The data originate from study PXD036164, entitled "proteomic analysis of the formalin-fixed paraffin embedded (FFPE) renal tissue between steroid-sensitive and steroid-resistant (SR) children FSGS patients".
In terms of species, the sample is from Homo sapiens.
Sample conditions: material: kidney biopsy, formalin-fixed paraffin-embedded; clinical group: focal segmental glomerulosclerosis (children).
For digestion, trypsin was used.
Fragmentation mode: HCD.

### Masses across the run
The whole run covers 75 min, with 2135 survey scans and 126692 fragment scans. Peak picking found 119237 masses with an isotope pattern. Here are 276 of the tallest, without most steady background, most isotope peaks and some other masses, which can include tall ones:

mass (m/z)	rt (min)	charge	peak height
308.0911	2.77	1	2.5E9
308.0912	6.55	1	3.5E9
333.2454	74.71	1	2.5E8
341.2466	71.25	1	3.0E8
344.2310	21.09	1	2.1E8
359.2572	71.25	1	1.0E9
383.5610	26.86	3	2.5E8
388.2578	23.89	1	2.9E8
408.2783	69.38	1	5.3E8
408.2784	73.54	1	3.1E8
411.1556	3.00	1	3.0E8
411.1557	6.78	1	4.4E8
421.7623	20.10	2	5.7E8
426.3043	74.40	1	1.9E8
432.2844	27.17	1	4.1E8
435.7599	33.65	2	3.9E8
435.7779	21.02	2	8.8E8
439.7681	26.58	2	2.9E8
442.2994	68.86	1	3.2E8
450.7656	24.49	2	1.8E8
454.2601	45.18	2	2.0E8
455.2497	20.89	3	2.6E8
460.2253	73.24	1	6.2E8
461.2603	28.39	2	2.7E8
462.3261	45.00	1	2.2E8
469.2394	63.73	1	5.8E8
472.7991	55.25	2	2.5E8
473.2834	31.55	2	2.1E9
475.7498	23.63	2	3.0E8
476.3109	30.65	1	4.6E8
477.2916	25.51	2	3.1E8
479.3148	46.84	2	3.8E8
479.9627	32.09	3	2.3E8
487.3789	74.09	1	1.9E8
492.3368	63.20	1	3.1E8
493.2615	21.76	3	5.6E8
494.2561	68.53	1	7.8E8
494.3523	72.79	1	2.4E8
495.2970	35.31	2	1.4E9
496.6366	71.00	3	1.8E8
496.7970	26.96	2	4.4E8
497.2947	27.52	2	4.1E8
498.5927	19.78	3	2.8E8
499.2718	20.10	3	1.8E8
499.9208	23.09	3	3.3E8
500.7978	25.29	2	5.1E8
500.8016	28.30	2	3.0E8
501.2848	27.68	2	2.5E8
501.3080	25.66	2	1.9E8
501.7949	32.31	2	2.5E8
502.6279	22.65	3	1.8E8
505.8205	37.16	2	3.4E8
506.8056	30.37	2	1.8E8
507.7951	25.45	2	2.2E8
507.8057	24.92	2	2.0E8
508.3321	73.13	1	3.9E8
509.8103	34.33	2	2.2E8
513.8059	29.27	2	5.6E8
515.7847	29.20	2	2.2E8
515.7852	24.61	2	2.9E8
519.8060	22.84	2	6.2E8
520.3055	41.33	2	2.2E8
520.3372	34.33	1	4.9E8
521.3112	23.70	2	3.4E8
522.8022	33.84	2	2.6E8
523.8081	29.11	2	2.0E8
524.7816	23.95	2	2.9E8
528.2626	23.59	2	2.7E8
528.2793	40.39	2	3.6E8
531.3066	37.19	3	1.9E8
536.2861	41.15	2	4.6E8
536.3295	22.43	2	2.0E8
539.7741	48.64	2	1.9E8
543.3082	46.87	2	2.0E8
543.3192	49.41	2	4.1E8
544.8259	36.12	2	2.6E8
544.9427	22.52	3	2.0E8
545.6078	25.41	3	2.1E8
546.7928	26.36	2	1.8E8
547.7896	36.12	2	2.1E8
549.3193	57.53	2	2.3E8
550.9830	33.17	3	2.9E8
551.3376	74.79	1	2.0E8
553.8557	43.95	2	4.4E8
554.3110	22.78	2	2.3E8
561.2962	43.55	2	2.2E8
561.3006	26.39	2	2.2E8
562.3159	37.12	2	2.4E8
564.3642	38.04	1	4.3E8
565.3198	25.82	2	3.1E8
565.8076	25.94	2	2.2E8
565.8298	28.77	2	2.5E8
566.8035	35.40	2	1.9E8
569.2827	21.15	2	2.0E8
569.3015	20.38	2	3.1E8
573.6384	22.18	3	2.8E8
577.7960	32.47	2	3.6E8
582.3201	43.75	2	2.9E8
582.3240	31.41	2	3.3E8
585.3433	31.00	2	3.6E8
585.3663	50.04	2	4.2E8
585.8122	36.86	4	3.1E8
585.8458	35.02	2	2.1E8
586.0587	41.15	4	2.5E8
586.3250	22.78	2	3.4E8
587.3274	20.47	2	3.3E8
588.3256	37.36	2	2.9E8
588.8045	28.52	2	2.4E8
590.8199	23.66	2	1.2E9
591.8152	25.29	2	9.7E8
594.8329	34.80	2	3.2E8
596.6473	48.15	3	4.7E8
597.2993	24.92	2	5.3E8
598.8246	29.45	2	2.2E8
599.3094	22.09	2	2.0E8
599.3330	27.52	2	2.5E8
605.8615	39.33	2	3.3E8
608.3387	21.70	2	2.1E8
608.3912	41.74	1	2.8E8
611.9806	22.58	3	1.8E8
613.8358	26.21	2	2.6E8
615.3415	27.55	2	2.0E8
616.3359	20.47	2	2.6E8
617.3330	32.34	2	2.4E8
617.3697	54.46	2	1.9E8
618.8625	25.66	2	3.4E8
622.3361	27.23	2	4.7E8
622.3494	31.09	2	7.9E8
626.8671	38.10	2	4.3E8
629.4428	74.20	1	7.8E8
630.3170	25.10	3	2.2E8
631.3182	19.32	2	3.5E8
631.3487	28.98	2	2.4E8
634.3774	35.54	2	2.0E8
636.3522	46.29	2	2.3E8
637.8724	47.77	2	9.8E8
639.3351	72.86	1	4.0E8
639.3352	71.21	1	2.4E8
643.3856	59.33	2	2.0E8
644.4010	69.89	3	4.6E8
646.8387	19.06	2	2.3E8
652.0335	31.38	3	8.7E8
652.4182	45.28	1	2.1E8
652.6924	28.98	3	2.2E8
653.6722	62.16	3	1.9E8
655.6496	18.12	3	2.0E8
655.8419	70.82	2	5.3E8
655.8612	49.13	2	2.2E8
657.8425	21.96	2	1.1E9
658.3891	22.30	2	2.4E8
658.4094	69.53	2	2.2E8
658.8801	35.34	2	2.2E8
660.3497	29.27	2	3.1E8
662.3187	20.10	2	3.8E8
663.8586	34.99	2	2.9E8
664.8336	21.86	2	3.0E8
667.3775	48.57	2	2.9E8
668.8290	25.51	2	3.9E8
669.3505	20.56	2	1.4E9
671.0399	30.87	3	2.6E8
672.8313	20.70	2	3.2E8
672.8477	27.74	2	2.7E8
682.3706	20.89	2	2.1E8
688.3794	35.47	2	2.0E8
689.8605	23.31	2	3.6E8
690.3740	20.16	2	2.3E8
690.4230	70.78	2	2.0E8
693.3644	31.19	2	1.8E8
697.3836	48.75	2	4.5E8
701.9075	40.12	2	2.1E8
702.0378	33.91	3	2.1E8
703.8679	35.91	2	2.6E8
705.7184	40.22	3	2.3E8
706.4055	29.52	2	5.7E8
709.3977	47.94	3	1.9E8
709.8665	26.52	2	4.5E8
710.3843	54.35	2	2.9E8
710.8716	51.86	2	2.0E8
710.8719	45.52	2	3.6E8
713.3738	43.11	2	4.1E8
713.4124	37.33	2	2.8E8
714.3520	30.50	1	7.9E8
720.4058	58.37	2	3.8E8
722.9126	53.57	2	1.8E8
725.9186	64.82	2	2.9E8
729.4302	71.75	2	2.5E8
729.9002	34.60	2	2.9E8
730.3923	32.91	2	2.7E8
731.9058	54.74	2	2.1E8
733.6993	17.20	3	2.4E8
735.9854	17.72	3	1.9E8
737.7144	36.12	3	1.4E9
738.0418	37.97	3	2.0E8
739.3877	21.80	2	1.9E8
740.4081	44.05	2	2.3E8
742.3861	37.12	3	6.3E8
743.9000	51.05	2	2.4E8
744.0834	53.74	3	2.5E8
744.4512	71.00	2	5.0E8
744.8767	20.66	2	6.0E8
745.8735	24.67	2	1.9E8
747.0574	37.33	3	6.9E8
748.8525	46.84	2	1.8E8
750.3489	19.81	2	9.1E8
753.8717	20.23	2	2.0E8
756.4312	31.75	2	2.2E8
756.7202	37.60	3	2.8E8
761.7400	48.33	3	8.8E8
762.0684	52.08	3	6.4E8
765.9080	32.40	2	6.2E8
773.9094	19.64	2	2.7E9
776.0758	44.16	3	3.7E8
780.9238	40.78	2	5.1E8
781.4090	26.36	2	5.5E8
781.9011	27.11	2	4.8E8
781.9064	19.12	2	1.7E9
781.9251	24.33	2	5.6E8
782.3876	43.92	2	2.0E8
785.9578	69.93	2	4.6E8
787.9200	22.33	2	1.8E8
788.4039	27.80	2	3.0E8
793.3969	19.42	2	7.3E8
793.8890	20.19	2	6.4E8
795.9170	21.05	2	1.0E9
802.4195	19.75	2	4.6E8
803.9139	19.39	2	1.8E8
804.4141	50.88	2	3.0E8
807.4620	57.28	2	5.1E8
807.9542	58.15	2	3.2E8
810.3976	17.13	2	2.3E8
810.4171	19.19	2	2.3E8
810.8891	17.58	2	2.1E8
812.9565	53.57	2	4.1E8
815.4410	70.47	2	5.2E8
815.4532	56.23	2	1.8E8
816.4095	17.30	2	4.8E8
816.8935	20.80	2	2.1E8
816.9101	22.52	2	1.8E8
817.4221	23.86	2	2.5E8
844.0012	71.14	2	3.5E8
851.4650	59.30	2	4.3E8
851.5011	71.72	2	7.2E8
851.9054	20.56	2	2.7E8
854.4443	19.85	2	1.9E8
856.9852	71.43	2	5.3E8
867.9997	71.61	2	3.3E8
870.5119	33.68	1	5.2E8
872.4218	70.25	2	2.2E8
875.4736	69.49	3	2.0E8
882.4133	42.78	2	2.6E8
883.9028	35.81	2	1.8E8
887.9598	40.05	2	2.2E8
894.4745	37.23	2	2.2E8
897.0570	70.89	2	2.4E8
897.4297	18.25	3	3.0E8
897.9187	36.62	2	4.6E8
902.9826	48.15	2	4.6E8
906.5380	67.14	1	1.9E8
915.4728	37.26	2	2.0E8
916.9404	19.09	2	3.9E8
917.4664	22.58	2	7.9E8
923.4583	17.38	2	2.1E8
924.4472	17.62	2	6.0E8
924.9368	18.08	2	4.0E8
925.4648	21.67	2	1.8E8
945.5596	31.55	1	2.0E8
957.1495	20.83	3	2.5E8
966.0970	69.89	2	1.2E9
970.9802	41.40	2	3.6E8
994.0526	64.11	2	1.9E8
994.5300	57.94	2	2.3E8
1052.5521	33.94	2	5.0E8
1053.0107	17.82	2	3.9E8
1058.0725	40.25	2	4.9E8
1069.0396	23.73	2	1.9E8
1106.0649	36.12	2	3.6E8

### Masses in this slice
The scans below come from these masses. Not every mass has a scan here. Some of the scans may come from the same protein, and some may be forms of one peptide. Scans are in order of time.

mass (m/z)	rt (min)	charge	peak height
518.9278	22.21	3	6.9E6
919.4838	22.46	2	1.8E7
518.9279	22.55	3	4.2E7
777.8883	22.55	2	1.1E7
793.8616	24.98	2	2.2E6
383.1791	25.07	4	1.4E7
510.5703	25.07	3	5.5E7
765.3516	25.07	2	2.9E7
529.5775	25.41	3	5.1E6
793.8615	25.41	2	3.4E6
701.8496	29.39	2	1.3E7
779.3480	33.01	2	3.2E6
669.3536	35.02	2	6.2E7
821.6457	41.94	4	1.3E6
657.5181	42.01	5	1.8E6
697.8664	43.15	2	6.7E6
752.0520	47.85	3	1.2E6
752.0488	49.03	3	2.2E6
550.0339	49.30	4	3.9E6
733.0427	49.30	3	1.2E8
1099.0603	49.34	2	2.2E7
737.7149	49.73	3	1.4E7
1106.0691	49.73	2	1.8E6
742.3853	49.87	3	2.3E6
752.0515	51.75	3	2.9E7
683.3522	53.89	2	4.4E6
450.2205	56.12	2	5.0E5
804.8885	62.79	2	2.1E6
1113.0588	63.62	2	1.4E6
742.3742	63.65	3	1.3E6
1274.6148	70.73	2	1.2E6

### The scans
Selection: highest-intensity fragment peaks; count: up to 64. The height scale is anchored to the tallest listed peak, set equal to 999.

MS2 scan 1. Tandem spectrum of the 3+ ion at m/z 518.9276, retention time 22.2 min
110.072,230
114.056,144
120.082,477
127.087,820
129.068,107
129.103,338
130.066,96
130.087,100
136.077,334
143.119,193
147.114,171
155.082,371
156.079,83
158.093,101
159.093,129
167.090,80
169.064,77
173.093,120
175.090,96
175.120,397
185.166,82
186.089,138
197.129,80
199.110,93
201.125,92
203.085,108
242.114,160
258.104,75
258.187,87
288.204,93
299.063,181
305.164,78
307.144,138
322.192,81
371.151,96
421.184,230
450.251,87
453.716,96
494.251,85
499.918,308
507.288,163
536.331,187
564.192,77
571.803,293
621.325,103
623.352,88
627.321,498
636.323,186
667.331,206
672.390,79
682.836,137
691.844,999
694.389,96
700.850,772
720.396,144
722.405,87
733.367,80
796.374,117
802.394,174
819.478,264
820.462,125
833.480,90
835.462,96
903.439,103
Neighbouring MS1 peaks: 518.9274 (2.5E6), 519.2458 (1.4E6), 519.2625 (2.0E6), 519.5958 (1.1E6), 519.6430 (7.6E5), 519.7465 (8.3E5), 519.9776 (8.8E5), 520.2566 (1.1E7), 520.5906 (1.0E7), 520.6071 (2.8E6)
Annotated peaks: {"y1 +R": 175.120, "y2 +F": 322.192, "y4 +TL": 536.331, "y7 +PSV": 819.478, "y8²⁺ +H(cam)": 507.288, "y9²⁺ +E": 571.803, "y10²⁺ +E": 636.323, "y11²⁺ +E": 700.850, "y12³⁺ +P": 499.918, "b2 +GP": 155.082, "y1-NH3": 158.093, "y2-NH3": 305.164, "y10-H2O²⁺": 627.321, "y11-H2O²⁺": 691.844, "a2": 127.087, "int. VT": 201.125, "int. EH(cam)P": 421.184, "immonium H": 110.072, "immonium F": 120.082}
Sequence: GPEEEH(cam)PSVTLFR
Match probability: 75%
Alternative assignments: something else (confidence 25%)
Protein: Aminoacylase-1 (ACY1, Q03154), if the peptide is right

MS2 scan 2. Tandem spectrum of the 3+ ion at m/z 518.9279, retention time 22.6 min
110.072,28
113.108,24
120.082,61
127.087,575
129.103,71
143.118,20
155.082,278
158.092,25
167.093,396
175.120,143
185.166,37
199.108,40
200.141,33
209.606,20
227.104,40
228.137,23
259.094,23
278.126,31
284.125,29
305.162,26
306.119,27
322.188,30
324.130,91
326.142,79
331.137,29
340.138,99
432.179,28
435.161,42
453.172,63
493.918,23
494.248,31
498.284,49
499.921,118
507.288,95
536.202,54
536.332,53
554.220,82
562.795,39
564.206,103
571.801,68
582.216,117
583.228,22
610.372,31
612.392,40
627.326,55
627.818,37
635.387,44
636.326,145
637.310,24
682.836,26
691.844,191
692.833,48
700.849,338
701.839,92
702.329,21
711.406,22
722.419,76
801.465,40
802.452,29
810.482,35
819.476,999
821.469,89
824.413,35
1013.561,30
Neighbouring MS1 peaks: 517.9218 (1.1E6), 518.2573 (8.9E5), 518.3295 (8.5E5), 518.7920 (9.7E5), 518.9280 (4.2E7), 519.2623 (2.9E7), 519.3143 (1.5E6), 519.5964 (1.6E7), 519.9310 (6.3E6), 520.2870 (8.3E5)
Annotated peaks: {"y1 +R": 175.120, "y2 +F": 322.188, "y5 +VTL": 635.387, "y6 +S": 722.419, "y7 +P": 819.476, "y8 +H(cam)": 1013.561, "y8²⁺": 507.288, "y9²⁺ +E": 571.801, "y10²⁺ +E": 636.326, "y11²⁺ +E": 700.849, "y12³⁺ +P": 499.921, "b2 +GP": 155.082, "b3 +E": 284.125, "y1-NH3": 158.092, "y2-NH3": 305.162, "y7-H2O": 801.465, "y7-NH3": 802.452, "y8-H2O²⁺": 498.284, "y9-H2O²⁺": 562.795, "y10-H2O²⁺": 627.326, "y10-NH3²⁺": 627.818, "y11-H2O²⁺": 691.844, "a2": 127.087, "int. PE-CO": 199.108, "int. PE": 227.104, "int. EE": 259.094, "int. EH(cam)-H2O": 306.119, "int. EH(cam)": 324.130, "int. EEH(cam)-H2O": 435.161, "int. EEH(cam)": 453.172, "int. EEEH(cam)": 582.216, "immonium H": 110.072, "immonium F": 120.082}
Sequence: GPEEEH(cam)PSVTLFR
Match probability: 75%
Alternative assignments: something else (confidence 25%)
Protein: Aminoacylase-1 (ACY1, Q03154), if the peptide is right

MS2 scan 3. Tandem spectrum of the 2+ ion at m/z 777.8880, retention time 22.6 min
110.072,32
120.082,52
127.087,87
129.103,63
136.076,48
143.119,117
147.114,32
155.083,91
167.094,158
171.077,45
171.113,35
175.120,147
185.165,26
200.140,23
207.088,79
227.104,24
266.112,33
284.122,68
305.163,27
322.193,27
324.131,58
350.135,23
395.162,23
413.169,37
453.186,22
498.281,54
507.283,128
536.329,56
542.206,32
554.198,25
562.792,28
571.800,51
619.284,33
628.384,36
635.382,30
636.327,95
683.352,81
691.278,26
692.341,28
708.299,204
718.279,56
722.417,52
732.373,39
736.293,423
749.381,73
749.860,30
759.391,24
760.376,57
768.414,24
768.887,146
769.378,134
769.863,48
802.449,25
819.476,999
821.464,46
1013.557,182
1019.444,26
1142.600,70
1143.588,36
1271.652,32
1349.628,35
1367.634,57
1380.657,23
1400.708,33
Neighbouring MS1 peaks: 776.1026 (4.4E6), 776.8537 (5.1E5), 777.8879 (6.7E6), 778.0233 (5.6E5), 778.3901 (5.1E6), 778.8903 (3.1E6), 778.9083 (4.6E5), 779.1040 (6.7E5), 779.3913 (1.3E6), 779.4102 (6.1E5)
Annotated peaks: {"y1 +R": 175.120, "y2 +F": 322.193, "y4 +TL": 536.329, "y5 +V": 635.382, "y6 +S": 722.417, "y7 +P": 819.476, "y8 +H(cam)": 1013.557, "y8²⁺": 507.283, "y9 +E": 1142.600, "y9²⁺": 571.800, "y10 +E": 1271.652, "y10²⁺": 636.327, "y11 +E": 1400.708, "y12²⁺ +P": 749.381, "b2 +GP": 155.083, "b3 +E": 284.122, "b4 +E": 413.169, "b5 +E": 542.206, "b6 +H(cam)": 736.293, "b9 +PSV": 1019.444, "b12 +TLF": 1380.657, "y2-NH3": 305.163, "y7-NH3": 802.449, "y8-H2O²⁺": 498.281, "y9-H2O²⁺": 562.792, "y11-NH3²⁺": 692.341, "b3-H2O": 266.112, "b4-H2O": 395.162, "b6-H2O": 718.279, "a2": 127.087, "a6": 708.299, "prec-H2O²⁺": 768.887, "prec-NH3²⁺": 769.378, "int. PE": 227.104, "int. EH(cam)": 324.131, "immonium H": 110.072, "immonium F": 120.082}
Sequence: GPEEEH(cam)PSVTLFR
Match probability: 75%
Alternative assignments: something else (confidence 25%)
Protein: Aminoacylase-1 (ACY1, Q03154), if the peptide is right

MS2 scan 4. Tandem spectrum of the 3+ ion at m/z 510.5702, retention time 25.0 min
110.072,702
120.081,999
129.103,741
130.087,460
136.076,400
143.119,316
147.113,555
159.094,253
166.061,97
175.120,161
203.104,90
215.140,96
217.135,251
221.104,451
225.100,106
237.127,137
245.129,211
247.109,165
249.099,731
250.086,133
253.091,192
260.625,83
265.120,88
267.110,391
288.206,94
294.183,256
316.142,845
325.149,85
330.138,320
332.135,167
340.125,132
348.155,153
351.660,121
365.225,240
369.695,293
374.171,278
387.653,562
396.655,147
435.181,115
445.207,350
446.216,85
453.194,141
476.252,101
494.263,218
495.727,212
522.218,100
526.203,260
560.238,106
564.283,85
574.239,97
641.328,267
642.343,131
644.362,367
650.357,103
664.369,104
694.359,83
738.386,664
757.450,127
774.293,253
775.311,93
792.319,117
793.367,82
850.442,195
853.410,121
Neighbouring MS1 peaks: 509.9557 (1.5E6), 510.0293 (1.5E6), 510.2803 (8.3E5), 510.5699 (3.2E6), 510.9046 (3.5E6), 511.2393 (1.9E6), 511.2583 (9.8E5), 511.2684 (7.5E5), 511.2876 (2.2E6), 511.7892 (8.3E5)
Annotated peaks: {"y1 +K": 147.113, "y2 +F": 294.183, "y3 +A": 365.225, "y4 +E": 494.263, "y5 +F": 641.328, "y6 +P": 738.386, "y6²⁺": 369.695, "y7 +D": 853.410, "b2 +EH": 267.110, "b3 +W": 453.194, "b6 +SHD": 792.319, "b6²⁺": 396.655, "y1-H2O": 129.103, "y1-NH3": 130.087, "y4-H2O": 476.252, "b2-H2O": 249.099, "b3-H2O": 435.181, "b4-H2O": 522.218, "b5-H2O²⁺": 330.138, "b6-H2O": 774.293, "b6-H2O²⁺": 387.653, "b9-H2O²⁺": 574.239, "int. PF-CO": 217.135, "int. SH": 225.100, "int. PF": 245.129, "int. SHD": 340.125, "int. FEA": 348.155, "int. PFE": 374.171, "int. PFEA": 445.207, "int. WSHD": 526.203, "immonium H": 110.072, "immonium F": 120.081, "immonium W": 159.094}
Sequence: EHWSHDPFEAFK
Match probability: 99%
Protein: Aminoacylase-1 (ACY1, Q03154)

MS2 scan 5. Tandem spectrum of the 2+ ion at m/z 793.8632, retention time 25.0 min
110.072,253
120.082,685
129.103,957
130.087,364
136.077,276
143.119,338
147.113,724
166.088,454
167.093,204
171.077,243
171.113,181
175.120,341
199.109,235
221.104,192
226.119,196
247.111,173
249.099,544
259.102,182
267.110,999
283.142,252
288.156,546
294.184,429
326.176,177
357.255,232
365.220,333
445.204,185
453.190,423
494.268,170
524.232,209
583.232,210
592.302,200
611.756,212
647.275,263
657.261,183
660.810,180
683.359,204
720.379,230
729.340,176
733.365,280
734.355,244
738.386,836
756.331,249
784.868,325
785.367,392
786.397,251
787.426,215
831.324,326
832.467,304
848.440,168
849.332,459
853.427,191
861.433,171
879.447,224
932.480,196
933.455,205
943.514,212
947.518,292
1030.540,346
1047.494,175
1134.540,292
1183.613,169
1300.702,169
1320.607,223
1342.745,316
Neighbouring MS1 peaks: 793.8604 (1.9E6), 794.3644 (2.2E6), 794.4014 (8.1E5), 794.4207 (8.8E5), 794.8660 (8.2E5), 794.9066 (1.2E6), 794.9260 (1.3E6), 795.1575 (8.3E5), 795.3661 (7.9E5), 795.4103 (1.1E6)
Compared with scan 4, the neutral mass is about 57.02 Da heavier. Recurring here: scan 4's b2, b3, y1, y2, y3, y4 and y6. Shifted by that mass: scan 4's b6 to 849.332.
Annotated peaks: {"y1 +K": 147.113, "y2 +F": 294.184, "y3 +A": 365.220, "y4 +E": 494.268, "y6 +PF": 738.386, "y8 +H(cam)D": 1047.494, "y9 +S": 1134.540, "y10 +W": 1320.607, "y10²⁺": 660.810, "y11²⁺ +H": 729.340, "b2 +EH": 267.110, "b3 +W": 453.190, "b6 +SH(cam)D": 849.332, "b9²⁺ +PFE": 611.756, "b10²⁺ +A": 647.275, "y1-H2O": 129.103, "y1-NH3": 130.087, "y6-H2O": 720.379, "b2-H2O": 249.099, "b6-H2O": 831.324, "int. WSH(cam)D": 583.232, "immonium H": 110.072, "immonium F": 120.082}
Sequence: EHWSH(cam)DPFEAFK
Match probability: 75%
Alternative assignments: something else (confidence 25%)
Protein: Aminoacylase-1 (ACY1, Q03154), if the peptide is right

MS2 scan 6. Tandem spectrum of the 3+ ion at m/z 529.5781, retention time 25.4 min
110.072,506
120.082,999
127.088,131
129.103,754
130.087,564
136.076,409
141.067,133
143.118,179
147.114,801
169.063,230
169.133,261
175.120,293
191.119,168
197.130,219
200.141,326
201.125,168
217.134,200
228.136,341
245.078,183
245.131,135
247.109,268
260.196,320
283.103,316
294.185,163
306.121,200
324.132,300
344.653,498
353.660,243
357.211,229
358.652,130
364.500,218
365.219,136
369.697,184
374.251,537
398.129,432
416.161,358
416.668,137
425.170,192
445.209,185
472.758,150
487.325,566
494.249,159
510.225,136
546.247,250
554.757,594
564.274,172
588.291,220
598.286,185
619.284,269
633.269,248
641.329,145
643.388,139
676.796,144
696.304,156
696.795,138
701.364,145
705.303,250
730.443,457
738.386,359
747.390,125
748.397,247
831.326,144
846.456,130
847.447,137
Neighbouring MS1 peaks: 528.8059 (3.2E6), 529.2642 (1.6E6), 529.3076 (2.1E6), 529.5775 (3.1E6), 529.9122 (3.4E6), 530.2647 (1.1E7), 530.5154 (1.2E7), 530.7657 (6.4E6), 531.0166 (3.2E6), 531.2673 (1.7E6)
Relative to scan 4, the neutral mass is about 57.02 Da heavier. The peaks in common include that scan's y1, y2, y3, y5, y6 and y6²⁺. Shifted by that mass, divided by the ion's charge: that scan's b2 to 324.132, b6²⁺ to 425.170.
Annotated peaks: {"y1 +K": 147.114, "y2 +F": 294.185, "y3 +A": 365.219, "y5 +FE": 641.329, "y6 +P": 738.386, "y6²⁺": 369.697, "b2 +EH(cam)": 324.132, "b6²⁺": 425.170, "y1-H2O": 129.103, "y1-NH3": 130.087, "b2-H2O": 306.121, "b5-H2O²⁺": 358.652, "b6-H2O": 831.326, "b6-H2O²⁺": 416.161, "int. PFEA": 445.209, "immonium H": 110.072, "immonium F": 120.082}
Sequence: EH(cam)WSHDPFEAFK
Match probability: 55%
Alternative assignments: (cam)-EHWSHDPFEAFK (confidence 10%); E(cam)HWSHDPFEAFK (confidence 5%); something else (confidence 30%)
Too few site-determining ions to place the modification firmly.
Protein: Aminoacylase-1 (ACY1, Q03154), if the peptide is right

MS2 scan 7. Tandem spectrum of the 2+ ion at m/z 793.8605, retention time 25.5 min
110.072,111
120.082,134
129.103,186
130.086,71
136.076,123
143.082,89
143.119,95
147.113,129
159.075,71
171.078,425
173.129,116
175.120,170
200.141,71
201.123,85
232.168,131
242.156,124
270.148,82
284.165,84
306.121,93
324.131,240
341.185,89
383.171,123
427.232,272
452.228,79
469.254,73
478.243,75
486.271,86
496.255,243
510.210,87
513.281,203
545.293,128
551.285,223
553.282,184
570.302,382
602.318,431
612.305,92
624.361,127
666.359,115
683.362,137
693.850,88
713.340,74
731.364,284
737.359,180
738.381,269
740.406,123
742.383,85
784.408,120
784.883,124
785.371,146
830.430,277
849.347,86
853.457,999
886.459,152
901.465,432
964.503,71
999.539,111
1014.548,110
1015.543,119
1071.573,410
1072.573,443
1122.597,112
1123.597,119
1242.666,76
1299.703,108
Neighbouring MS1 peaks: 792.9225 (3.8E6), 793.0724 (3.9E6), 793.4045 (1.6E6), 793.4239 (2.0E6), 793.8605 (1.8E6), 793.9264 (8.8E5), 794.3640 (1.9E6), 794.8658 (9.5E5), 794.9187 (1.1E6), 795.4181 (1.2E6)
Annotated peaks: none
Sequence: unidentified

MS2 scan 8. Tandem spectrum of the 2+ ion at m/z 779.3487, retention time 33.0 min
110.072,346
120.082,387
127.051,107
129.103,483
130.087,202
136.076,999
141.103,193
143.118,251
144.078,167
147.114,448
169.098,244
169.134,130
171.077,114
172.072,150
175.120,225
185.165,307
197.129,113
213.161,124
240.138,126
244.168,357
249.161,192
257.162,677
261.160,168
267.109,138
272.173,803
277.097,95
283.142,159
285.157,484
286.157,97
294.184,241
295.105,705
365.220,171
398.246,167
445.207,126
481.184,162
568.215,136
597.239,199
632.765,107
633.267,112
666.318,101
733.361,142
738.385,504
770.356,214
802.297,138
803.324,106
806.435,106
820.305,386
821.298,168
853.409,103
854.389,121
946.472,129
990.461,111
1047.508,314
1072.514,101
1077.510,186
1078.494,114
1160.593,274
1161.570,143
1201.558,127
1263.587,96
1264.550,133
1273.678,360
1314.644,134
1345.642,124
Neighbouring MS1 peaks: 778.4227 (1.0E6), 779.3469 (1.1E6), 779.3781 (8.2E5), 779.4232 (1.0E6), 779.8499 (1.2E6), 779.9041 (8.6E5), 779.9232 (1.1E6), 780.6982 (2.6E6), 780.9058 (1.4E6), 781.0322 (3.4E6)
Relative to scan 4, this peptide measures about 27.99 Da heavier. The peaks in common include scan 4's y1, y2, y3, y6 and y7. Shifted by that mass: that scan's b2 to 295.105, b3 to 481.184, b6 to 820.305.
Annotated peaks: {"y1 +K": 147.114, "y2 +F": 294.184, "y3 +A": 365.220, "y6 +PFE": 738.385, "y7 +D": 853.409, "y8 +H": 990.461, "y9 +S": 1077.510, "y10 +W": 1263.587, "b2 +(fo)-EH": 295.105, "b3 +W": 481.184, "b4 +S": 568.215, "b6 +HD": 820.305, "b9²⁺ +PFE": 597.239, "b10²⁺ +A": 632.765, "y1-H2O": 129.103, "y1-NH3": 130.087, "b2-H2O": 277.097, "b6-H2O": 802.297, "a2": 267.109, "immonium H": 110.072, "immonium F": 120.082, "b10²⁺ iso1": 633.267}
Sequence: (fo)-EHWSHDPFEAFK
Match probability: 70%
Alternative assignments: something else (confidence 30%)
Protein: Aminoacylase-1 (ACY1, Q03154), if the peptide is right

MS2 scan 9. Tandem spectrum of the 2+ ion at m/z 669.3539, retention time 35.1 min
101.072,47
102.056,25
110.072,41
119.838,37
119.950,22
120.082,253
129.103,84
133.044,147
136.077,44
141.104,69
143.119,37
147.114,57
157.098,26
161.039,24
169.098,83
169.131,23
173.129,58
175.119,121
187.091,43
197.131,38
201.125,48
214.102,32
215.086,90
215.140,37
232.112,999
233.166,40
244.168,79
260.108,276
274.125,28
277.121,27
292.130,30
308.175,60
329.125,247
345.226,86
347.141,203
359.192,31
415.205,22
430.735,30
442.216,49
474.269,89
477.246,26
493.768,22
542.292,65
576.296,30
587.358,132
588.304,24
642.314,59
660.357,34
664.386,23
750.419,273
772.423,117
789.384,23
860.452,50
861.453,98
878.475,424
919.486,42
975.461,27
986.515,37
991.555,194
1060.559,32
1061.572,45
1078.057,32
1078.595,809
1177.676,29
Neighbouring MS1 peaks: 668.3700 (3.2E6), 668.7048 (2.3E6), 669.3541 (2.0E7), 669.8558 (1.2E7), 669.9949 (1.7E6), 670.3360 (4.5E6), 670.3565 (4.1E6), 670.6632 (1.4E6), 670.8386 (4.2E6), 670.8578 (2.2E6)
Annotated peaks: {"y1 +R": 175.119, "y3 +AV": 345.226, "y4 +E": 474.269, "y5 +L": 587.358, "y6 +Y": 750.419, "y7 +Q": 878.475, "y8 +I": 991.555, "y9 +S": 1078.595, "b2 +C(cam)V": 260.108, "b3 +S": 347.141, "y7-NH3": 861.453, "y7-H2O²⁺": 430.735, "y9-NH3": 1061.572, "b4-H2O": 442.216, "b8-H2O": 975.461, "a1": 133.044, "a2": 232.112, "int. SI-CO": 173.129, "int. SI": 201.125, "int. QY": 292.130, "immonium Q": 101.072, "immonium E": 102.056, "immonium Y": 136.077}
Sequence: C(cam)VSIQYLEAVR
Match probability: 99%
Protein: Aminoacylase-1 (ACY1, Q03154)

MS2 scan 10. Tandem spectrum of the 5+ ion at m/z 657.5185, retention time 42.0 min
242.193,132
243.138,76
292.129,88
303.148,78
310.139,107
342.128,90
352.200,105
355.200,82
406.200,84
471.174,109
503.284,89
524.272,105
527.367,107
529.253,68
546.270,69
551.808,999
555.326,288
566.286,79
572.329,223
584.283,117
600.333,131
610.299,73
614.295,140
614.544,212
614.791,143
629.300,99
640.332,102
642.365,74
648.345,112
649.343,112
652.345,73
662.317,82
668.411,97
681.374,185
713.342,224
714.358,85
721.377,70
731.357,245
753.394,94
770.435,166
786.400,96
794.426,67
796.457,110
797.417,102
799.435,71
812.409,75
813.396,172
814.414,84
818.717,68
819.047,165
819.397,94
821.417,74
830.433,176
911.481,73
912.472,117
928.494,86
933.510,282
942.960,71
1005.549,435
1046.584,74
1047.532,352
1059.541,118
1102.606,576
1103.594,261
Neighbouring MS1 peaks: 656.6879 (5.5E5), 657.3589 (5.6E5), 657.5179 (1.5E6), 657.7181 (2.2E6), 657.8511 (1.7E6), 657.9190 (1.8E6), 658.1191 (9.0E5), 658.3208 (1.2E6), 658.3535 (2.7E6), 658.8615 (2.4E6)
Annotated peaks: {"y2 +FH": 303.148, "y6": 813.396, "y7 +V": 912.472, "y8 +F": 1059.541, "y16²⁺": 942.960, "y21³⁺": 818.717, "b3 +TIH": 352.200, "b5 +MT": 584.283, "b6 +F": 731.357, "b7 +V": 830.433, "b5-H2O": 566.286, "b6-H2O": 713.342, "b7-H2O": 812.409, "y21³⁺ iso1": 819.047}
Sequence: TIHMTFVPDEEVGGHQGM(ox)ELFVQRPEFH
Match probability: 85%
Alternative assignments: TIHMTFVP(ox)DEEVGGHQGMELFVQRPEFH (confidence 5%)
Too few site-determining ions to place the modification firmly.
Protein: Aminoacylase-1 (ACY1, Q03154)

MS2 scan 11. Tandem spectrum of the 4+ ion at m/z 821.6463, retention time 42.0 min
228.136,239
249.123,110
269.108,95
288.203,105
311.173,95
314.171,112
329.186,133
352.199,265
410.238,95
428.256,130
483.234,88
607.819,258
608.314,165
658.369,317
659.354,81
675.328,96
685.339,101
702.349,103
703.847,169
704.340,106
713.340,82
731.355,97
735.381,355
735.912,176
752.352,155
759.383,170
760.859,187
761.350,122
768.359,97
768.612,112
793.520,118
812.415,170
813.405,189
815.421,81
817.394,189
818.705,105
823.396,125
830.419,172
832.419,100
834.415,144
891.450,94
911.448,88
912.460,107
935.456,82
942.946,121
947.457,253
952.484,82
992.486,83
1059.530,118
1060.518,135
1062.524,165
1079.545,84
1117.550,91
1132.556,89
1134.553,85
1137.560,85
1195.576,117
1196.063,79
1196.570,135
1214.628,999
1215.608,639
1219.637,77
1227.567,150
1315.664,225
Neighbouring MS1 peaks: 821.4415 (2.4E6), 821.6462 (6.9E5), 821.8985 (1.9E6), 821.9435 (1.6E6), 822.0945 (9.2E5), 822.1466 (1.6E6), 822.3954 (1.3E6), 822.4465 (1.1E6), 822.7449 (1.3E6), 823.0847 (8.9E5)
Same neutral mass as scan 10, at another charge and at about the same time. The peaks in common include scan 10's b3, b6, b7, y6, y7, y8, y16²⁺ and y21³⁺.
Annotated peaks: {"y5": 685.339, "y6 +Q": 813.405, "y7 +V": 912.460, "y8 +F": 1059.530, "y13²⁺": 817.394, "y16²⁺ +GGH": 942.946, "y17²⁺ +V": 992.486, "y21²⁺": 1227.567, "y21³⁺": 818.705, "b3 +TIH": 352.199, "b4 +M": 483.234, "b6 +TF": 731.355, "b7 +V": 830.419, "b6-H2O": 713.340, "b7-H2O": 812.415}
Sequence: TIHMTFVPDEEVGGHQGM(ox)ELFVQRPEFH
Match probability: 90%
Protein: Aminoacylase-1 (ACY1, Q03154)

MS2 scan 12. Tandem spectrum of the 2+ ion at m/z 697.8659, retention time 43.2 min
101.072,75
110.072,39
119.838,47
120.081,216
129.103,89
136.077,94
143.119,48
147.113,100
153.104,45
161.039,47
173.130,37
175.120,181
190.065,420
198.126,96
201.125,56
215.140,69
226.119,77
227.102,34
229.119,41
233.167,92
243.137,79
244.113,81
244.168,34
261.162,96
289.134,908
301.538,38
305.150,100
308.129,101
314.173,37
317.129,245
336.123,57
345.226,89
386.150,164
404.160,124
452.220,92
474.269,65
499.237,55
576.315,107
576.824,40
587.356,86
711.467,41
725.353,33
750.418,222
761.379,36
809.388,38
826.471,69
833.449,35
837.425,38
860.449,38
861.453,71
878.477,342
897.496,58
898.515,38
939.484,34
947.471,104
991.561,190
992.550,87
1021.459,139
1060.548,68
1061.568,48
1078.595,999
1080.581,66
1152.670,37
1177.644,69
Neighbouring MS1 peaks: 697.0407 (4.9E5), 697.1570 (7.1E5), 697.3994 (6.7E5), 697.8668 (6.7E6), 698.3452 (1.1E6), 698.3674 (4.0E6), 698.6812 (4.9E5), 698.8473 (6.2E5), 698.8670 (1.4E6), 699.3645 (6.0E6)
Against scan 9, this peptide measures about 57.02 Da heavier. Recurring here: that scan's y1, y3, y4, y5, y6, y7, y8 and y9. Moved by the same mass: that scan's b2 to 317.129, b3 to 404.160.
Annotated peaks: {"y1 +R": 175.120, "y3 +AV": 345.226, "y4 +E": 474.269, "y5 +L": 587.356, "y6 +Y": 750.418, "y7 +Q": 878.477, "y8 +I": 991.561, "y9 +S": 1078.595, "b2 +(cam)-C(cam)V": 317.129, "b3 +S": 404.160, "y7-NH3": 861.453, "y9-NH3": 1061.568, "b3-H2O": 386.150, "b4-H2O": 499.237, "a1": 190.065, "a2": 289.134, "int. SI-CO": 173.130, "int. SI": 201.125, "int. LE-CO": 215.140, "int. LE": 243.137, "int. LEA": 314.173, "immonium Q": 101.072, "immonium Y": 136.077}
Sequence: (cam)-C(cam)VSIQYLEAVR
Match probability: 65%
Alternative assignments: something else (confidence 35%)
Protein: Aminoacylase-1 (ACY1, Q03154), if the peptide is right

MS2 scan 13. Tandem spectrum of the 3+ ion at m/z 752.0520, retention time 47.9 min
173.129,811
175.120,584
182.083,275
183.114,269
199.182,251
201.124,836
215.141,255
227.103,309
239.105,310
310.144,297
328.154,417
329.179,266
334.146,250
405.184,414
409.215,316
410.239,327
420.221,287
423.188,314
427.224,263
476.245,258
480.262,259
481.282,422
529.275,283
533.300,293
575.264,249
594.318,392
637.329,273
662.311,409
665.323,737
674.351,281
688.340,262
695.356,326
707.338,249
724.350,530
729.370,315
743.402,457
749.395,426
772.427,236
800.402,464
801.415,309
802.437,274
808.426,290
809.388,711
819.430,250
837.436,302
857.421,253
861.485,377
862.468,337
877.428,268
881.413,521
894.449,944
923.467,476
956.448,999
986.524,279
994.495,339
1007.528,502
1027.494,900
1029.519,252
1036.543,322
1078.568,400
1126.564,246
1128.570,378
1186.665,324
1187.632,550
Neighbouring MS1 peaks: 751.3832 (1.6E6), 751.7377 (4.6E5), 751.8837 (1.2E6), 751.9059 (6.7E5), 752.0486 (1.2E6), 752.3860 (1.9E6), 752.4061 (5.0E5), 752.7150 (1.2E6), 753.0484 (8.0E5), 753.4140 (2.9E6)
Annotated peaks: {"y1 +R": 175.120, "y4 +ETA": 476.245, "y5 +E(cam)": 662.311, "y6 +F": 809.388, "y7 +F": 956.448, "y8 +A": 1027.494, "y9 +V": 1126.564, "b2 +TV": 201.124, "b3 +Q": 329.179, "b10²⁺": 529.275, "b11 +A": 1128.570, "b2-H2O": 183.114, "b4-NH3": 409.215, "b7-NH3": 749.395, "b16-NH3²⁺": 881.413, "a2": 173.129}
Sequence: TVQPKPDYGAAVAFFE(cam)ETAR
Match probability: 70%
Alternative assignments: TVQPKPDYGAAVAFFEE(cam)TAR (confidence 5%); something else (confidence 25%)
Too few site-determining ions to place the modification firmly.
Protein: Aminoacylase-1 (ACY1, Q03154), if the peptide is right

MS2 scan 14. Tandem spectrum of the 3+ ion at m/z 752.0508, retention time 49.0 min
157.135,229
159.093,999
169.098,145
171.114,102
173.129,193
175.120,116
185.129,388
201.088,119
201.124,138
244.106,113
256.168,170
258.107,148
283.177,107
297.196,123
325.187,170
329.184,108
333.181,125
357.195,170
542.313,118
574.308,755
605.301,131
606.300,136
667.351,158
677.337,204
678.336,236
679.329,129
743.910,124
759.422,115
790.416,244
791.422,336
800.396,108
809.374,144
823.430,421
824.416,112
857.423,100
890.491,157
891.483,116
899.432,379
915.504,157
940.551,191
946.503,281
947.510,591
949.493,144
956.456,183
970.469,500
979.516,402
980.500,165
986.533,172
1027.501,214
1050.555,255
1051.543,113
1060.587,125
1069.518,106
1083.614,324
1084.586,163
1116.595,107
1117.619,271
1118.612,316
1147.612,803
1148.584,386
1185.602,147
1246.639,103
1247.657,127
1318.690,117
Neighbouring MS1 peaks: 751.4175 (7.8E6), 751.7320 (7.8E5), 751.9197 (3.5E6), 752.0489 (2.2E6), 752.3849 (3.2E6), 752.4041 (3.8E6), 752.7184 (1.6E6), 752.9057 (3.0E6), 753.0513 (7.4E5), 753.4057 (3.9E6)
Annotated peaks: {"y1 +R": 175.120, "y7": 899.432, "y8 +A": 970.469, "y9 +V": 1069.518, "y11²⁺ +AA": 606.300, "y18²⁺": 1027.501, "b2 +TV": 201.124, "b3 +Q": 329.184, "b7": 823.430, "b11": 1185.602, "a2": 173.129}
Sequence: TVQPK(cam)PDYGAAVAFFEETAR
Match probability: 20%
Alternative assignments: TVQPKPD(cam)YGAAVAFFEETAR (confidence 20%); something else (confidence 60%)
Too few site-determining ions to place the modification firmly.
Protein: Aminoacylase-1 (ACY1, Q03154), if the peptide is right

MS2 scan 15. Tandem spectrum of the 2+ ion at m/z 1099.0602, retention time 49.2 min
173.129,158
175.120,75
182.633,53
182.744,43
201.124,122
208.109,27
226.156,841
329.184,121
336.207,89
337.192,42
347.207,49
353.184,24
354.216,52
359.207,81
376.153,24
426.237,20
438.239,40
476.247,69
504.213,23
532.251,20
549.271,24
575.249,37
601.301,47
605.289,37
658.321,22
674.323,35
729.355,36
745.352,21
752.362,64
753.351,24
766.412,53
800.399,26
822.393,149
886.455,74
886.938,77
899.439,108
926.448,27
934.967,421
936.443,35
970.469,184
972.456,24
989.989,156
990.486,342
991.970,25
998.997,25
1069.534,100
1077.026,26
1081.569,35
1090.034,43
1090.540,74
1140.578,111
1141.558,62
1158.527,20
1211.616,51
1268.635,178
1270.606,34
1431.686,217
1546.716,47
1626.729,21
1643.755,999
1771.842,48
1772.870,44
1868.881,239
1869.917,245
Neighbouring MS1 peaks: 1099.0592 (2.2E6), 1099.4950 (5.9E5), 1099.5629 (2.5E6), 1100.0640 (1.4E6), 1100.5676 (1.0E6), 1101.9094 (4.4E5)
Annotated peaks: {"y1 +R": 175.120, "y3 +TA": 347.207, "y4 +E": 476.247, "y5 +E": 605.289, "y6 +F": 752.362, "y7 +F": 899.439, "y8 +A": 970.469, "y9 +V": 1069.534, "y10 +A": 1140.578, "y11 +A": 1211.616, "y12 +G": 1268.635, "y13 +Y": 1431.686, "y14 +D": 1546.716, "y15²⁺ +P": 822.393, "y17²⁺ +PK": 934.967, "y18²⁺ +Q": 998.997, "b2 +TV": 201.124, "b3 +Q": 329.184, "b4 +P": 426.237, "b7 +KPD": 766.412, "y17-NH3²⁺": 926.448, "y18-H2O²⁺": 989.989, "y18-NH3²⁺": 990.486, "a2": 173.129, "prec-NH3²⁺": 1090.540, "int. PK": 226.156, "int. QPK": 354.216, "int. PDY": 376.153, "int. PKPD": 438.239, "int. PDYGA": 504.213, "int. PDYGAA": 575.249, "int. PKPDY": 601.301, "int. PKPDYG": 658.321}
Sequence: TVQPKPDYGAAVAFFEETAR
Match probability: 99%
Protein: Aminoacylase-1 (ACY1, Q03154)

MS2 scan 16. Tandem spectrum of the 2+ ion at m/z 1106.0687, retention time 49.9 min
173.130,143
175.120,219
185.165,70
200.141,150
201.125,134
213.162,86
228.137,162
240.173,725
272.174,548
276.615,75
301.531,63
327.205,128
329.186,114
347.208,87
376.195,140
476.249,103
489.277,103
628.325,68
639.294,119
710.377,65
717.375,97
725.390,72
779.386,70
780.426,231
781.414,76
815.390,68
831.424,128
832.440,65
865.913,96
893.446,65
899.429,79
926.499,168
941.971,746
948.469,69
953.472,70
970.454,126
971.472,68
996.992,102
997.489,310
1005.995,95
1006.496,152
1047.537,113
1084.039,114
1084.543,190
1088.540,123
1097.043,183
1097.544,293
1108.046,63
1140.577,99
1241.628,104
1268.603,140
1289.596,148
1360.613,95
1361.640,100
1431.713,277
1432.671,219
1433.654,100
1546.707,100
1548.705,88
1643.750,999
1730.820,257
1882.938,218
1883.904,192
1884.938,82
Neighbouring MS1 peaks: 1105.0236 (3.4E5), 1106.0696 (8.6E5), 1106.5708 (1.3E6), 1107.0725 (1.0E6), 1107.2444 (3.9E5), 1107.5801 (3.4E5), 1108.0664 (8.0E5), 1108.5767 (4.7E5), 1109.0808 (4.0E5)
Against scan 15, this peptide measures about 14.02 Da heavier. Shared peaks include scan 15's y1, y3, y4, y7, y8, y10, y13 and y14. Shifted by that mass, divided by the ion's charge: scan 15's b7 to 780.426, y17²⁺ to 941.971, y18²⁺ to 1005.995.
Annotated peaks: {"y1 +R": 175.120, "y3 +TA": 347.208, "y4 +E": 476.249, "y7 +FFE": 899.429, "y8 +A": 970.454, "y10 +AV": 1140.577, "y12 +GA": 1268.603, "y13 +Y": 1431.713, "y14 +D": 1546.707, "y15 +P": 1643.750, "y16²⁺ +K(me)": 893.446, "y17 +P": 1882.938, "y17²⁺": 941.971, "y18²⁺ +Q": 1005.995, "b2 +TV": 201.125, "b3 +Q": 329.186, "b7": 780.426, "b12": 1241.628, "y18-H2O²⁺": 996.992, "y18-NH3²⁺": 997.489, "a2": 173.130, "prec-H2O²⁺": 1097.043, "prec-NH3²⁺": 1097.544, "int. PK(me)": 240.173, "y18²⁺ iso1": 1006.496}
Sequence: TVQPK(me)PDYGAAVAFFEETAR
Match probability: 90%
Protein: Aminoacylase-1 (ACY1, Q03154)

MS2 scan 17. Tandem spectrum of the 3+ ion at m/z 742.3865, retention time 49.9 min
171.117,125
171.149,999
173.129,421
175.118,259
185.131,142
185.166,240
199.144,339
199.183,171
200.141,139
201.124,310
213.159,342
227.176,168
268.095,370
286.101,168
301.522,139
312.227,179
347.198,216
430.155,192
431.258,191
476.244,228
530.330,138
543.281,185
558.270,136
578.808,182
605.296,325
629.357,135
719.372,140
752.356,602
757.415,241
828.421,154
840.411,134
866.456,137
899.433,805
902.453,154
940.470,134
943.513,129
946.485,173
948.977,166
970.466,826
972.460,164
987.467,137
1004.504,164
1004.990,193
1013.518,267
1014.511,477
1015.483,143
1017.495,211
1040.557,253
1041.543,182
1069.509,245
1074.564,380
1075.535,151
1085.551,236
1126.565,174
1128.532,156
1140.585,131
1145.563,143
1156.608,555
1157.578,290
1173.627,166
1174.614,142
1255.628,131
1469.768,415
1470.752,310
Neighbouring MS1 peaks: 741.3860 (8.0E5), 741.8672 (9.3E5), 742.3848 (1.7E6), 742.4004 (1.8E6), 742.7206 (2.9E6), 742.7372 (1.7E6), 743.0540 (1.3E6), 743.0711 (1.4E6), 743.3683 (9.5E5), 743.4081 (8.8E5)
Annotated peaks: none
Sequence: no confident match

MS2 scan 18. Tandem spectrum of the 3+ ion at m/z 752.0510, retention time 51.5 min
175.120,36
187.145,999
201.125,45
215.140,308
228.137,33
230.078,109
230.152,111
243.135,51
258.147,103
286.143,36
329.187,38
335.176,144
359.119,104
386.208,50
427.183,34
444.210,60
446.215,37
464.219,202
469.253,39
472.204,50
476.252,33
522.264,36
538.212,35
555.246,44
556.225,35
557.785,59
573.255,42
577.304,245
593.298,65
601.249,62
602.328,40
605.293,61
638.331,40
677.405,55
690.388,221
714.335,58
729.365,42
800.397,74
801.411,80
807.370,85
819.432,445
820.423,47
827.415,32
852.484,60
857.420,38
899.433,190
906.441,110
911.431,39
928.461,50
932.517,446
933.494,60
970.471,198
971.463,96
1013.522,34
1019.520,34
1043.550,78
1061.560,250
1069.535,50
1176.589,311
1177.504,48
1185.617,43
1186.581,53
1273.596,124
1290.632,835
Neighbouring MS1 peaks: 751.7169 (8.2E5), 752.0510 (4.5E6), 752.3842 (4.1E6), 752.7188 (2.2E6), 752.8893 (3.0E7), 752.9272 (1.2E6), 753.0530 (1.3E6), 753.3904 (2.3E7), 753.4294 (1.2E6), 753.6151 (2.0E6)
Against scan 15, this peptide measures about 57.03 Da heavier. The peaks in common include scan 15's y1, y4, y5, y7, y8 and y9. Shifted by that mass: that scan's b2 to 258.147, b3 to 386.208.
Annotated peaks: {"y1 +R": 175.120, "y4 +ETA": 476.252, "y5 +E": 605.293, "y7 +FF": 899.433, "y8 +A": 970.471, "y9 +V": 1069.535, "b2 +(cam)-TV": 258.147, "b3 +Q": 386.208, "b9²⁺": 522.264, "b10²⁺ +A": 557.785, "b11²⁺ +A": 593.298, "a2": 230.152}
Sequence: (cam)-TVQPKPDYGAAVAFFEETAR
Match probability: 65%
Alternative assignments: something else (confidence 35%)
Protein: Aminoacylase-1 (ACY1, Q03154), if the peptide is right

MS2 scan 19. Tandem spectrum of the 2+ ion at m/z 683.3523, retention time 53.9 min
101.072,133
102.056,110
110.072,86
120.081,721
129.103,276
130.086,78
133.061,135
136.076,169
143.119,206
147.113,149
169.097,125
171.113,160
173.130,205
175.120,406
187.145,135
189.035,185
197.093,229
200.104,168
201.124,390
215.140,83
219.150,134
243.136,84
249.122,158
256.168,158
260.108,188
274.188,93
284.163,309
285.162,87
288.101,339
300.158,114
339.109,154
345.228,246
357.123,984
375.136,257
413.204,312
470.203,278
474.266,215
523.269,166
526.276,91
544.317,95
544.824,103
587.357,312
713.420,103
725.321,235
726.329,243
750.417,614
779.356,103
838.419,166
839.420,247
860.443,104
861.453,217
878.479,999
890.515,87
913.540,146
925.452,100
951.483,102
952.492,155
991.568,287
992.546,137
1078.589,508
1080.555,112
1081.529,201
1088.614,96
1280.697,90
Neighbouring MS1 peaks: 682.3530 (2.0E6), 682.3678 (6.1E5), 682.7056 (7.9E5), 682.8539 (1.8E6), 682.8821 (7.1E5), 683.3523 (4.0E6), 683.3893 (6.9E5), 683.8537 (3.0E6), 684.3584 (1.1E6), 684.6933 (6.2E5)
Compared with scan 9, the neutral mass is about 28.00 Da heavier. Recurring here: that scan's y1, y3, y4, y5, y6, y7, y8 and y9. Moved by the same mass: that scan's b2 to 288.101, b3 to 375.136.
Annotated peaks: {"y1 +R": 175.120, "y2 +V": 274.188, "y3 +A": 345.228, "y4 +E": 474.266, "y5 +L": 587.357, "y6 +Y": 750.417, "y7 +Q": 878.479, "y8 +I": 991.568, "y9 +S": 1078.589, "b1 +(fo)-C(cam)": 189.035, "b2 +V": 288.101, "b3 +S": 375.136, "b6 +IQY": 779.356, "y7-NH3": 861.453, "b3-H2O": 357.123, "b4-H2O": 470.203, "a2": 260.108, "int. AV-CO": 143.119, "int. AV": 171.113, "int. SI-CO": 173.130, "int. SI": 201.124, "int. LE-CO": 215.140, "int. LE": 243.136, "int. EAV": 300.158, "immonium Q": 101.072, "immonium E": 102.056, "immonium Y": 136.076}
Sequence: (fo)-C(cam)VSIQYLEAVR
Match probability: 90%
Protein: Aminoacylase-1 (ACY1, Q03154)

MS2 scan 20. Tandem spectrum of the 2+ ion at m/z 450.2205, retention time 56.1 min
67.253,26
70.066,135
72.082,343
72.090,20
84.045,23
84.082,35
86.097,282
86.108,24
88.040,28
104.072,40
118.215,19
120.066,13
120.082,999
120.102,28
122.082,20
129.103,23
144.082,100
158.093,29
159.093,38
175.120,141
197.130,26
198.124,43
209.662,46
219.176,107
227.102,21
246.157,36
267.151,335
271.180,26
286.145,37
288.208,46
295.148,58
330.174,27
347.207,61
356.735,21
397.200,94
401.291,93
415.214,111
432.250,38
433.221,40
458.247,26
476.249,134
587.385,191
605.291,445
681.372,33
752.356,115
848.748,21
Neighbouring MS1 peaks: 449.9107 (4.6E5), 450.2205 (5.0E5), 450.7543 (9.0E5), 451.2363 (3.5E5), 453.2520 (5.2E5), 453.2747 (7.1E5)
Against scan 15, this peptide measures about 1297.68 Da lighter. Recurring here: that scan's y1, y3, y4, y5 and y6.
Annotated peaks: {"y1 +R": 175.120, "y2 +A": 246.157, "y3 +T": 347.207, "y4 +E": 476.249, "y5 +E": 605.291, "y6 +F": 752.356, "b2 +FF": 295.148, "y1-NH3": 158.093, "y3-NH3": 330.174, "a2": 267.151, "immonium E-H2O": 84.045, "immonium F": 120.082}
Sequence: FFEETAR
Match probability: 99%
Protein: Aminoacylase-1 (ACY1, Q03154)

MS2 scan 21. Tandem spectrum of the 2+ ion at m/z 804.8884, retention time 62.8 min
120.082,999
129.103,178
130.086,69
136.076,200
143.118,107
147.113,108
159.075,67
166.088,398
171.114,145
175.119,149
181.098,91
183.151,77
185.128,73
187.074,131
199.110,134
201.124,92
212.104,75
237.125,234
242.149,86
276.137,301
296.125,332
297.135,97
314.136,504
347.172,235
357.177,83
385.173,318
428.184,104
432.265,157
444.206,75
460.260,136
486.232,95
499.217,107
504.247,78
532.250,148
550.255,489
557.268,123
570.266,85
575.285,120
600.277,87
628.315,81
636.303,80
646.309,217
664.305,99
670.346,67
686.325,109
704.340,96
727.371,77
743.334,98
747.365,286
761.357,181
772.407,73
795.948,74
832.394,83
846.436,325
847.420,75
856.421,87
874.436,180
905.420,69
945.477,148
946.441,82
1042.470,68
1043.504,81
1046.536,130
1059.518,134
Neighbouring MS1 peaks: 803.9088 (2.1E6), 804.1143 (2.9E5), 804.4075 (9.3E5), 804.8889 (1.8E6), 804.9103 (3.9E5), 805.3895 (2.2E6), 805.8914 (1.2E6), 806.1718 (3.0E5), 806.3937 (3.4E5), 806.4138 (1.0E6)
Annotated peaks: {"y1 +F": 166.088, "y2 +A": 237.125, "y5 +PTD": 550.255, "y6 +N": 664.305, "b3 +AGF": 276.137, "b4 +A": 347.172, "b5 +L": 460.260, "b6 +D": 575.285, "b7 +E": 704.340, "b8 +G": 761.357, "b9 +I": 874.436, "b10 +A": 945.477, "b11 +N": 1059.518, "y5-H2O": 532.250, "b7-H2O": 686.325, "b8-H2O": 743.334, "b9-H2O": 856.421, "a5": 432.265, "a9": 846.436, "int. GI-CO": 143.118, "int. GI": 171.114, "int. PT-H2O": 181.098, "int. AL": 185.128, "int. EG": 187.074, "int. PT": 199.110, "int. NP": 212.104, "int. PTD-H2O": 296.125, "int. PTD": 314.136, "int. PTDA": 385.173, "int. NPTD": 428.184, "immonium F": 120.082}
Sequence: AGFALDEGIANPTDAF
Match probability: 99%
Protein: Aminoacylase-1 (ACY1, Q03154)

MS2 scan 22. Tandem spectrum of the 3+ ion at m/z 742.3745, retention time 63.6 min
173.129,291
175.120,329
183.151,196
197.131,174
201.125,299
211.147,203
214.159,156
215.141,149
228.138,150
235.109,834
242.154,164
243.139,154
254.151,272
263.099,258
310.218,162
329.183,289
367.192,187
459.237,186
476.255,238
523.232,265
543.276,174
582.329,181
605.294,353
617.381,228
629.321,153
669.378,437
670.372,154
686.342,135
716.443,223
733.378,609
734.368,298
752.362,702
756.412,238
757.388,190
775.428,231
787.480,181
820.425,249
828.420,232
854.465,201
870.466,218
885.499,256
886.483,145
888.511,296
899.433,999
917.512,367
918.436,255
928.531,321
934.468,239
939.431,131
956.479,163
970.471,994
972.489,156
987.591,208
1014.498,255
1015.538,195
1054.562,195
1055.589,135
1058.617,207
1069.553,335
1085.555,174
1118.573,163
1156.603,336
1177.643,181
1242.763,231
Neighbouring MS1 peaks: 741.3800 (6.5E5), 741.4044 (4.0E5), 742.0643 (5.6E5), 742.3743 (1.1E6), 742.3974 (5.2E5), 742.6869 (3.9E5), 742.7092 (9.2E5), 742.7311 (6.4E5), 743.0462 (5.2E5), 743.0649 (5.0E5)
Relative to scan 15, this peptide measures about 28.00 Da heavier. The peaks in common include that scan's b2, b3, y1, y4, y5, y6, y7 and y8.
Annotated peaks: {"y1 +R": 175.120, "y4 +ETA": 476.255, "y5 +E": 605.294, "y6 +F": 752.362, "y7 +F": 899.433, "y8 +A": 970.471, "b2 +TV": 201.125, "b3 +Q": 329.183, "b5 +PK(fo)": 582.329, "b9": 1014.498, "b10²⁺ +A": 543.276, "a2": 173.129, "int. AAV": 242.154}
Sequence: TVQPK(fo)PDYGAAVAFFEETAR
Match probability: 90%
Protein: Aminoacylase-1 (ACY1, Q03154)

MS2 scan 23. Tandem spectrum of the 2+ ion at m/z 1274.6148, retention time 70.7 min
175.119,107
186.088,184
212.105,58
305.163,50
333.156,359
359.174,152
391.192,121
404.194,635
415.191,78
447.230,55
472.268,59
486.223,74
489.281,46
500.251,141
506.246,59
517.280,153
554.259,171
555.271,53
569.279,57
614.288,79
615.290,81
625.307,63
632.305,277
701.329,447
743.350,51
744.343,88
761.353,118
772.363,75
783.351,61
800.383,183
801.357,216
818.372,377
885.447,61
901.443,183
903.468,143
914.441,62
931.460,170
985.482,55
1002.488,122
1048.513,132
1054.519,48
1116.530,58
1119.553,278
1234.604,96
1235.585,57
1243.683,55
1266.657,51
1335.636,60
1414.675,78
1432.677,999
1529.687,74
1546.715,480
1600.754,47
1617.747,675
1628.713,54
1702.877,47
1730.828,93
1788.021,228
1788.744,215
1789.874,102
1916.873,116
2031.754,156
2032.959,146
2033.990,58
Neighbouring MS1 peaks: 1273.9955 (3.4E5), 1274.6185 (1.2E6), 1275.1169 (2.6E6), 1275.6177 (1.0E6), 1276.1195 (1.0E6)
Annotated peaks: {"y1 +R": 175.119, "y3 +SE": 391.192, "y4 +Y": 554.259, "y5 +F": 701.329, "y6 +V": 800.383, "y7 +T": 901.443, "y8 +F": 1048.513, "y9 +A": 1119.553, "y11 +TD": 1335.636, "y12 +P": 1432.677, "y13 +N": 1546.715, "y14 +A": 1617.747, "y15 +I": 1730.828, "y17 +EG": 1916.873, "b2 +(cam)-AG": 186.088, "b3 +F": 333.156, "b4 +A": 404.194, "b5 +L": 517.280, "b6 +D": 632.305, "b7 +E": 761.353, "b8 +G": 818.372, "b9 +I": 931.460, "b10 +A": 1002.488, "b11 +N": 1116.530, "y12-H2O": 1414.675, "y13-NH3": 1529.687, "y14-NH3": 1600.754, "b6-H2O": 614.288, "b7-H2O": 743.350, "a3": 305.163, "a5": 489.281, "int. NP": 212.105}
Sequence: (cam)-AGFALDEGIANPTDAFTVFYSER
Match probability: 75%
Alternative assignments: something else (confidence 25%)
Protein: Aminoacylase-1 (ACY1, Q03154), if the peptide is right

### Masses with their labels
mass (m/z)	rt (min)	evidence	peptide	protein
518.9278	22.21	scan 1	GPEEEH(cam)PSVTLFR (uncertain)	ACY1, if the peptide is right
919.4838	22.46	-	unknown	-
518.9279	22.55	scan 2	GPEEEH(cam)PSVTLFR (uncertain)	ACY1, if the peptide is right
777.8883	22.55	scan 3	GPEEEH(cam)PSVTLFR (uncertain)	ACY1, if the peptide is right
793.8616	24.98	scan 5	EHWSH(cam)DPFEAFK (uncertain)	ACY1, if the peptide is right
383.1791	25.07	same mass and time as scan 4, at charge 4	EHWSHDPFEAFK	ACY1
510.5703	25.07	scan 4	EHWSHDPFEAFK	ACY1
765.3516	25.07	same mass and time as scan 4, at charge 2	EHWSHDPFEAFK	ACY1
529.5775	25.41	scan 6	EH(cam)WSHDPFEAFK (uncertain)	ACY1, if the peptide is right
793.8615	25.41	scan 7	unknown	-
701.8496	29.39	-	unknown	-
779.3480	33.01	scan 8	(fo)-EHWSHDPFEAFK (uncertain)	ACY1, if the peptide is right
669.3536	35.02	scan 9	C(cam)VSIQYLEAVR	ACY1
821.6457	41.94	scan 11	TIHMTFVPDEEVGGHQGM(ox)ELFVQRPEFH	ACY1
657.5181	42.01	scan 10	TIHMTFVPDEEVGGHQGM(ox)ELFVQRPEFH (site uncertain)	ACY1
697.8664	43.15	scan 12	(cam)-C(cam)VSIQYLEAVR (uncertain)	ACY1, if the peptide is right
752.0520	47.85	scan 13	TVQPKPDYGAAVAFFE(cam)ETAR (uncertain)	ACY1, if the peptide is right
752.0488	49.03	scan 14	TVQPK(cam)PDYGAAVAFFEETAR (only a guess)	ACY1, if the peptide is right
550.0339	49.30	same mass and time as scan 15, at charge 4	TVQPKPDYGAAVAFFEETAR	ACY1
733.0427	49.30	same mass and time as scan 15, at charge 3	TVQPKPDYGAAVAFFEETAR	ACY1
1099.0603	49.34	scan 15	TVQPKPDYGAAVAFFEETAR	ACY1
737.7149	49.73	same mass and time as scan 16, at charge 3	TVQPK(me)PDYGAAVAFFEETAR	ACY1
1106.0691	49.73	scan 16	TVQPK(me)PDYGAAVAFFEETAR	ACY1
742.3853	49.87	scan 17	unknown	-
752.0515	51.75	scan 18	(cam)-TVQPKPDYGAAVAFFEETAR (uncertain)	ACY1, if the peptide is right
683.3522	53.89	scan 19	(fo)-C(cam)VSIQYLEAVR	ACY1
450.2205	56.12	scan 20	FFEETAR	ACY1
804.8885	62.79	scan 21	AGFALDEGIANPTDAF	ACY1
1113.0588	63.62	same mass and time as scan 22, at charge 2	TVQPK(fo)PDYGAAVAFFEETAR	ACY1
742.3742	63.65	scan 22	TVQPK(fo)PDYGAAVAFFEETAR	ACY1
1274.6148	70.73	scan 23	(cam)-AGFALDEGIANPTDAFTVFYSER (uncertain)	ACY1, if the peptide is right

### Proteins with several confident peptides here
- Scans 4, 9, 10, 11, 15, 16, 19, 20, 21 and 22: 6 peptides of Aminoacylase-1 (ACY1, Q03154). These scans cover residues 24-43, 89-100, 116-126, 138-165 and 169-184 of its 408 residues. Scans 1, 2, 3, 5, 6, 8, 12, 13, 14, 18 and 23 may belong here too.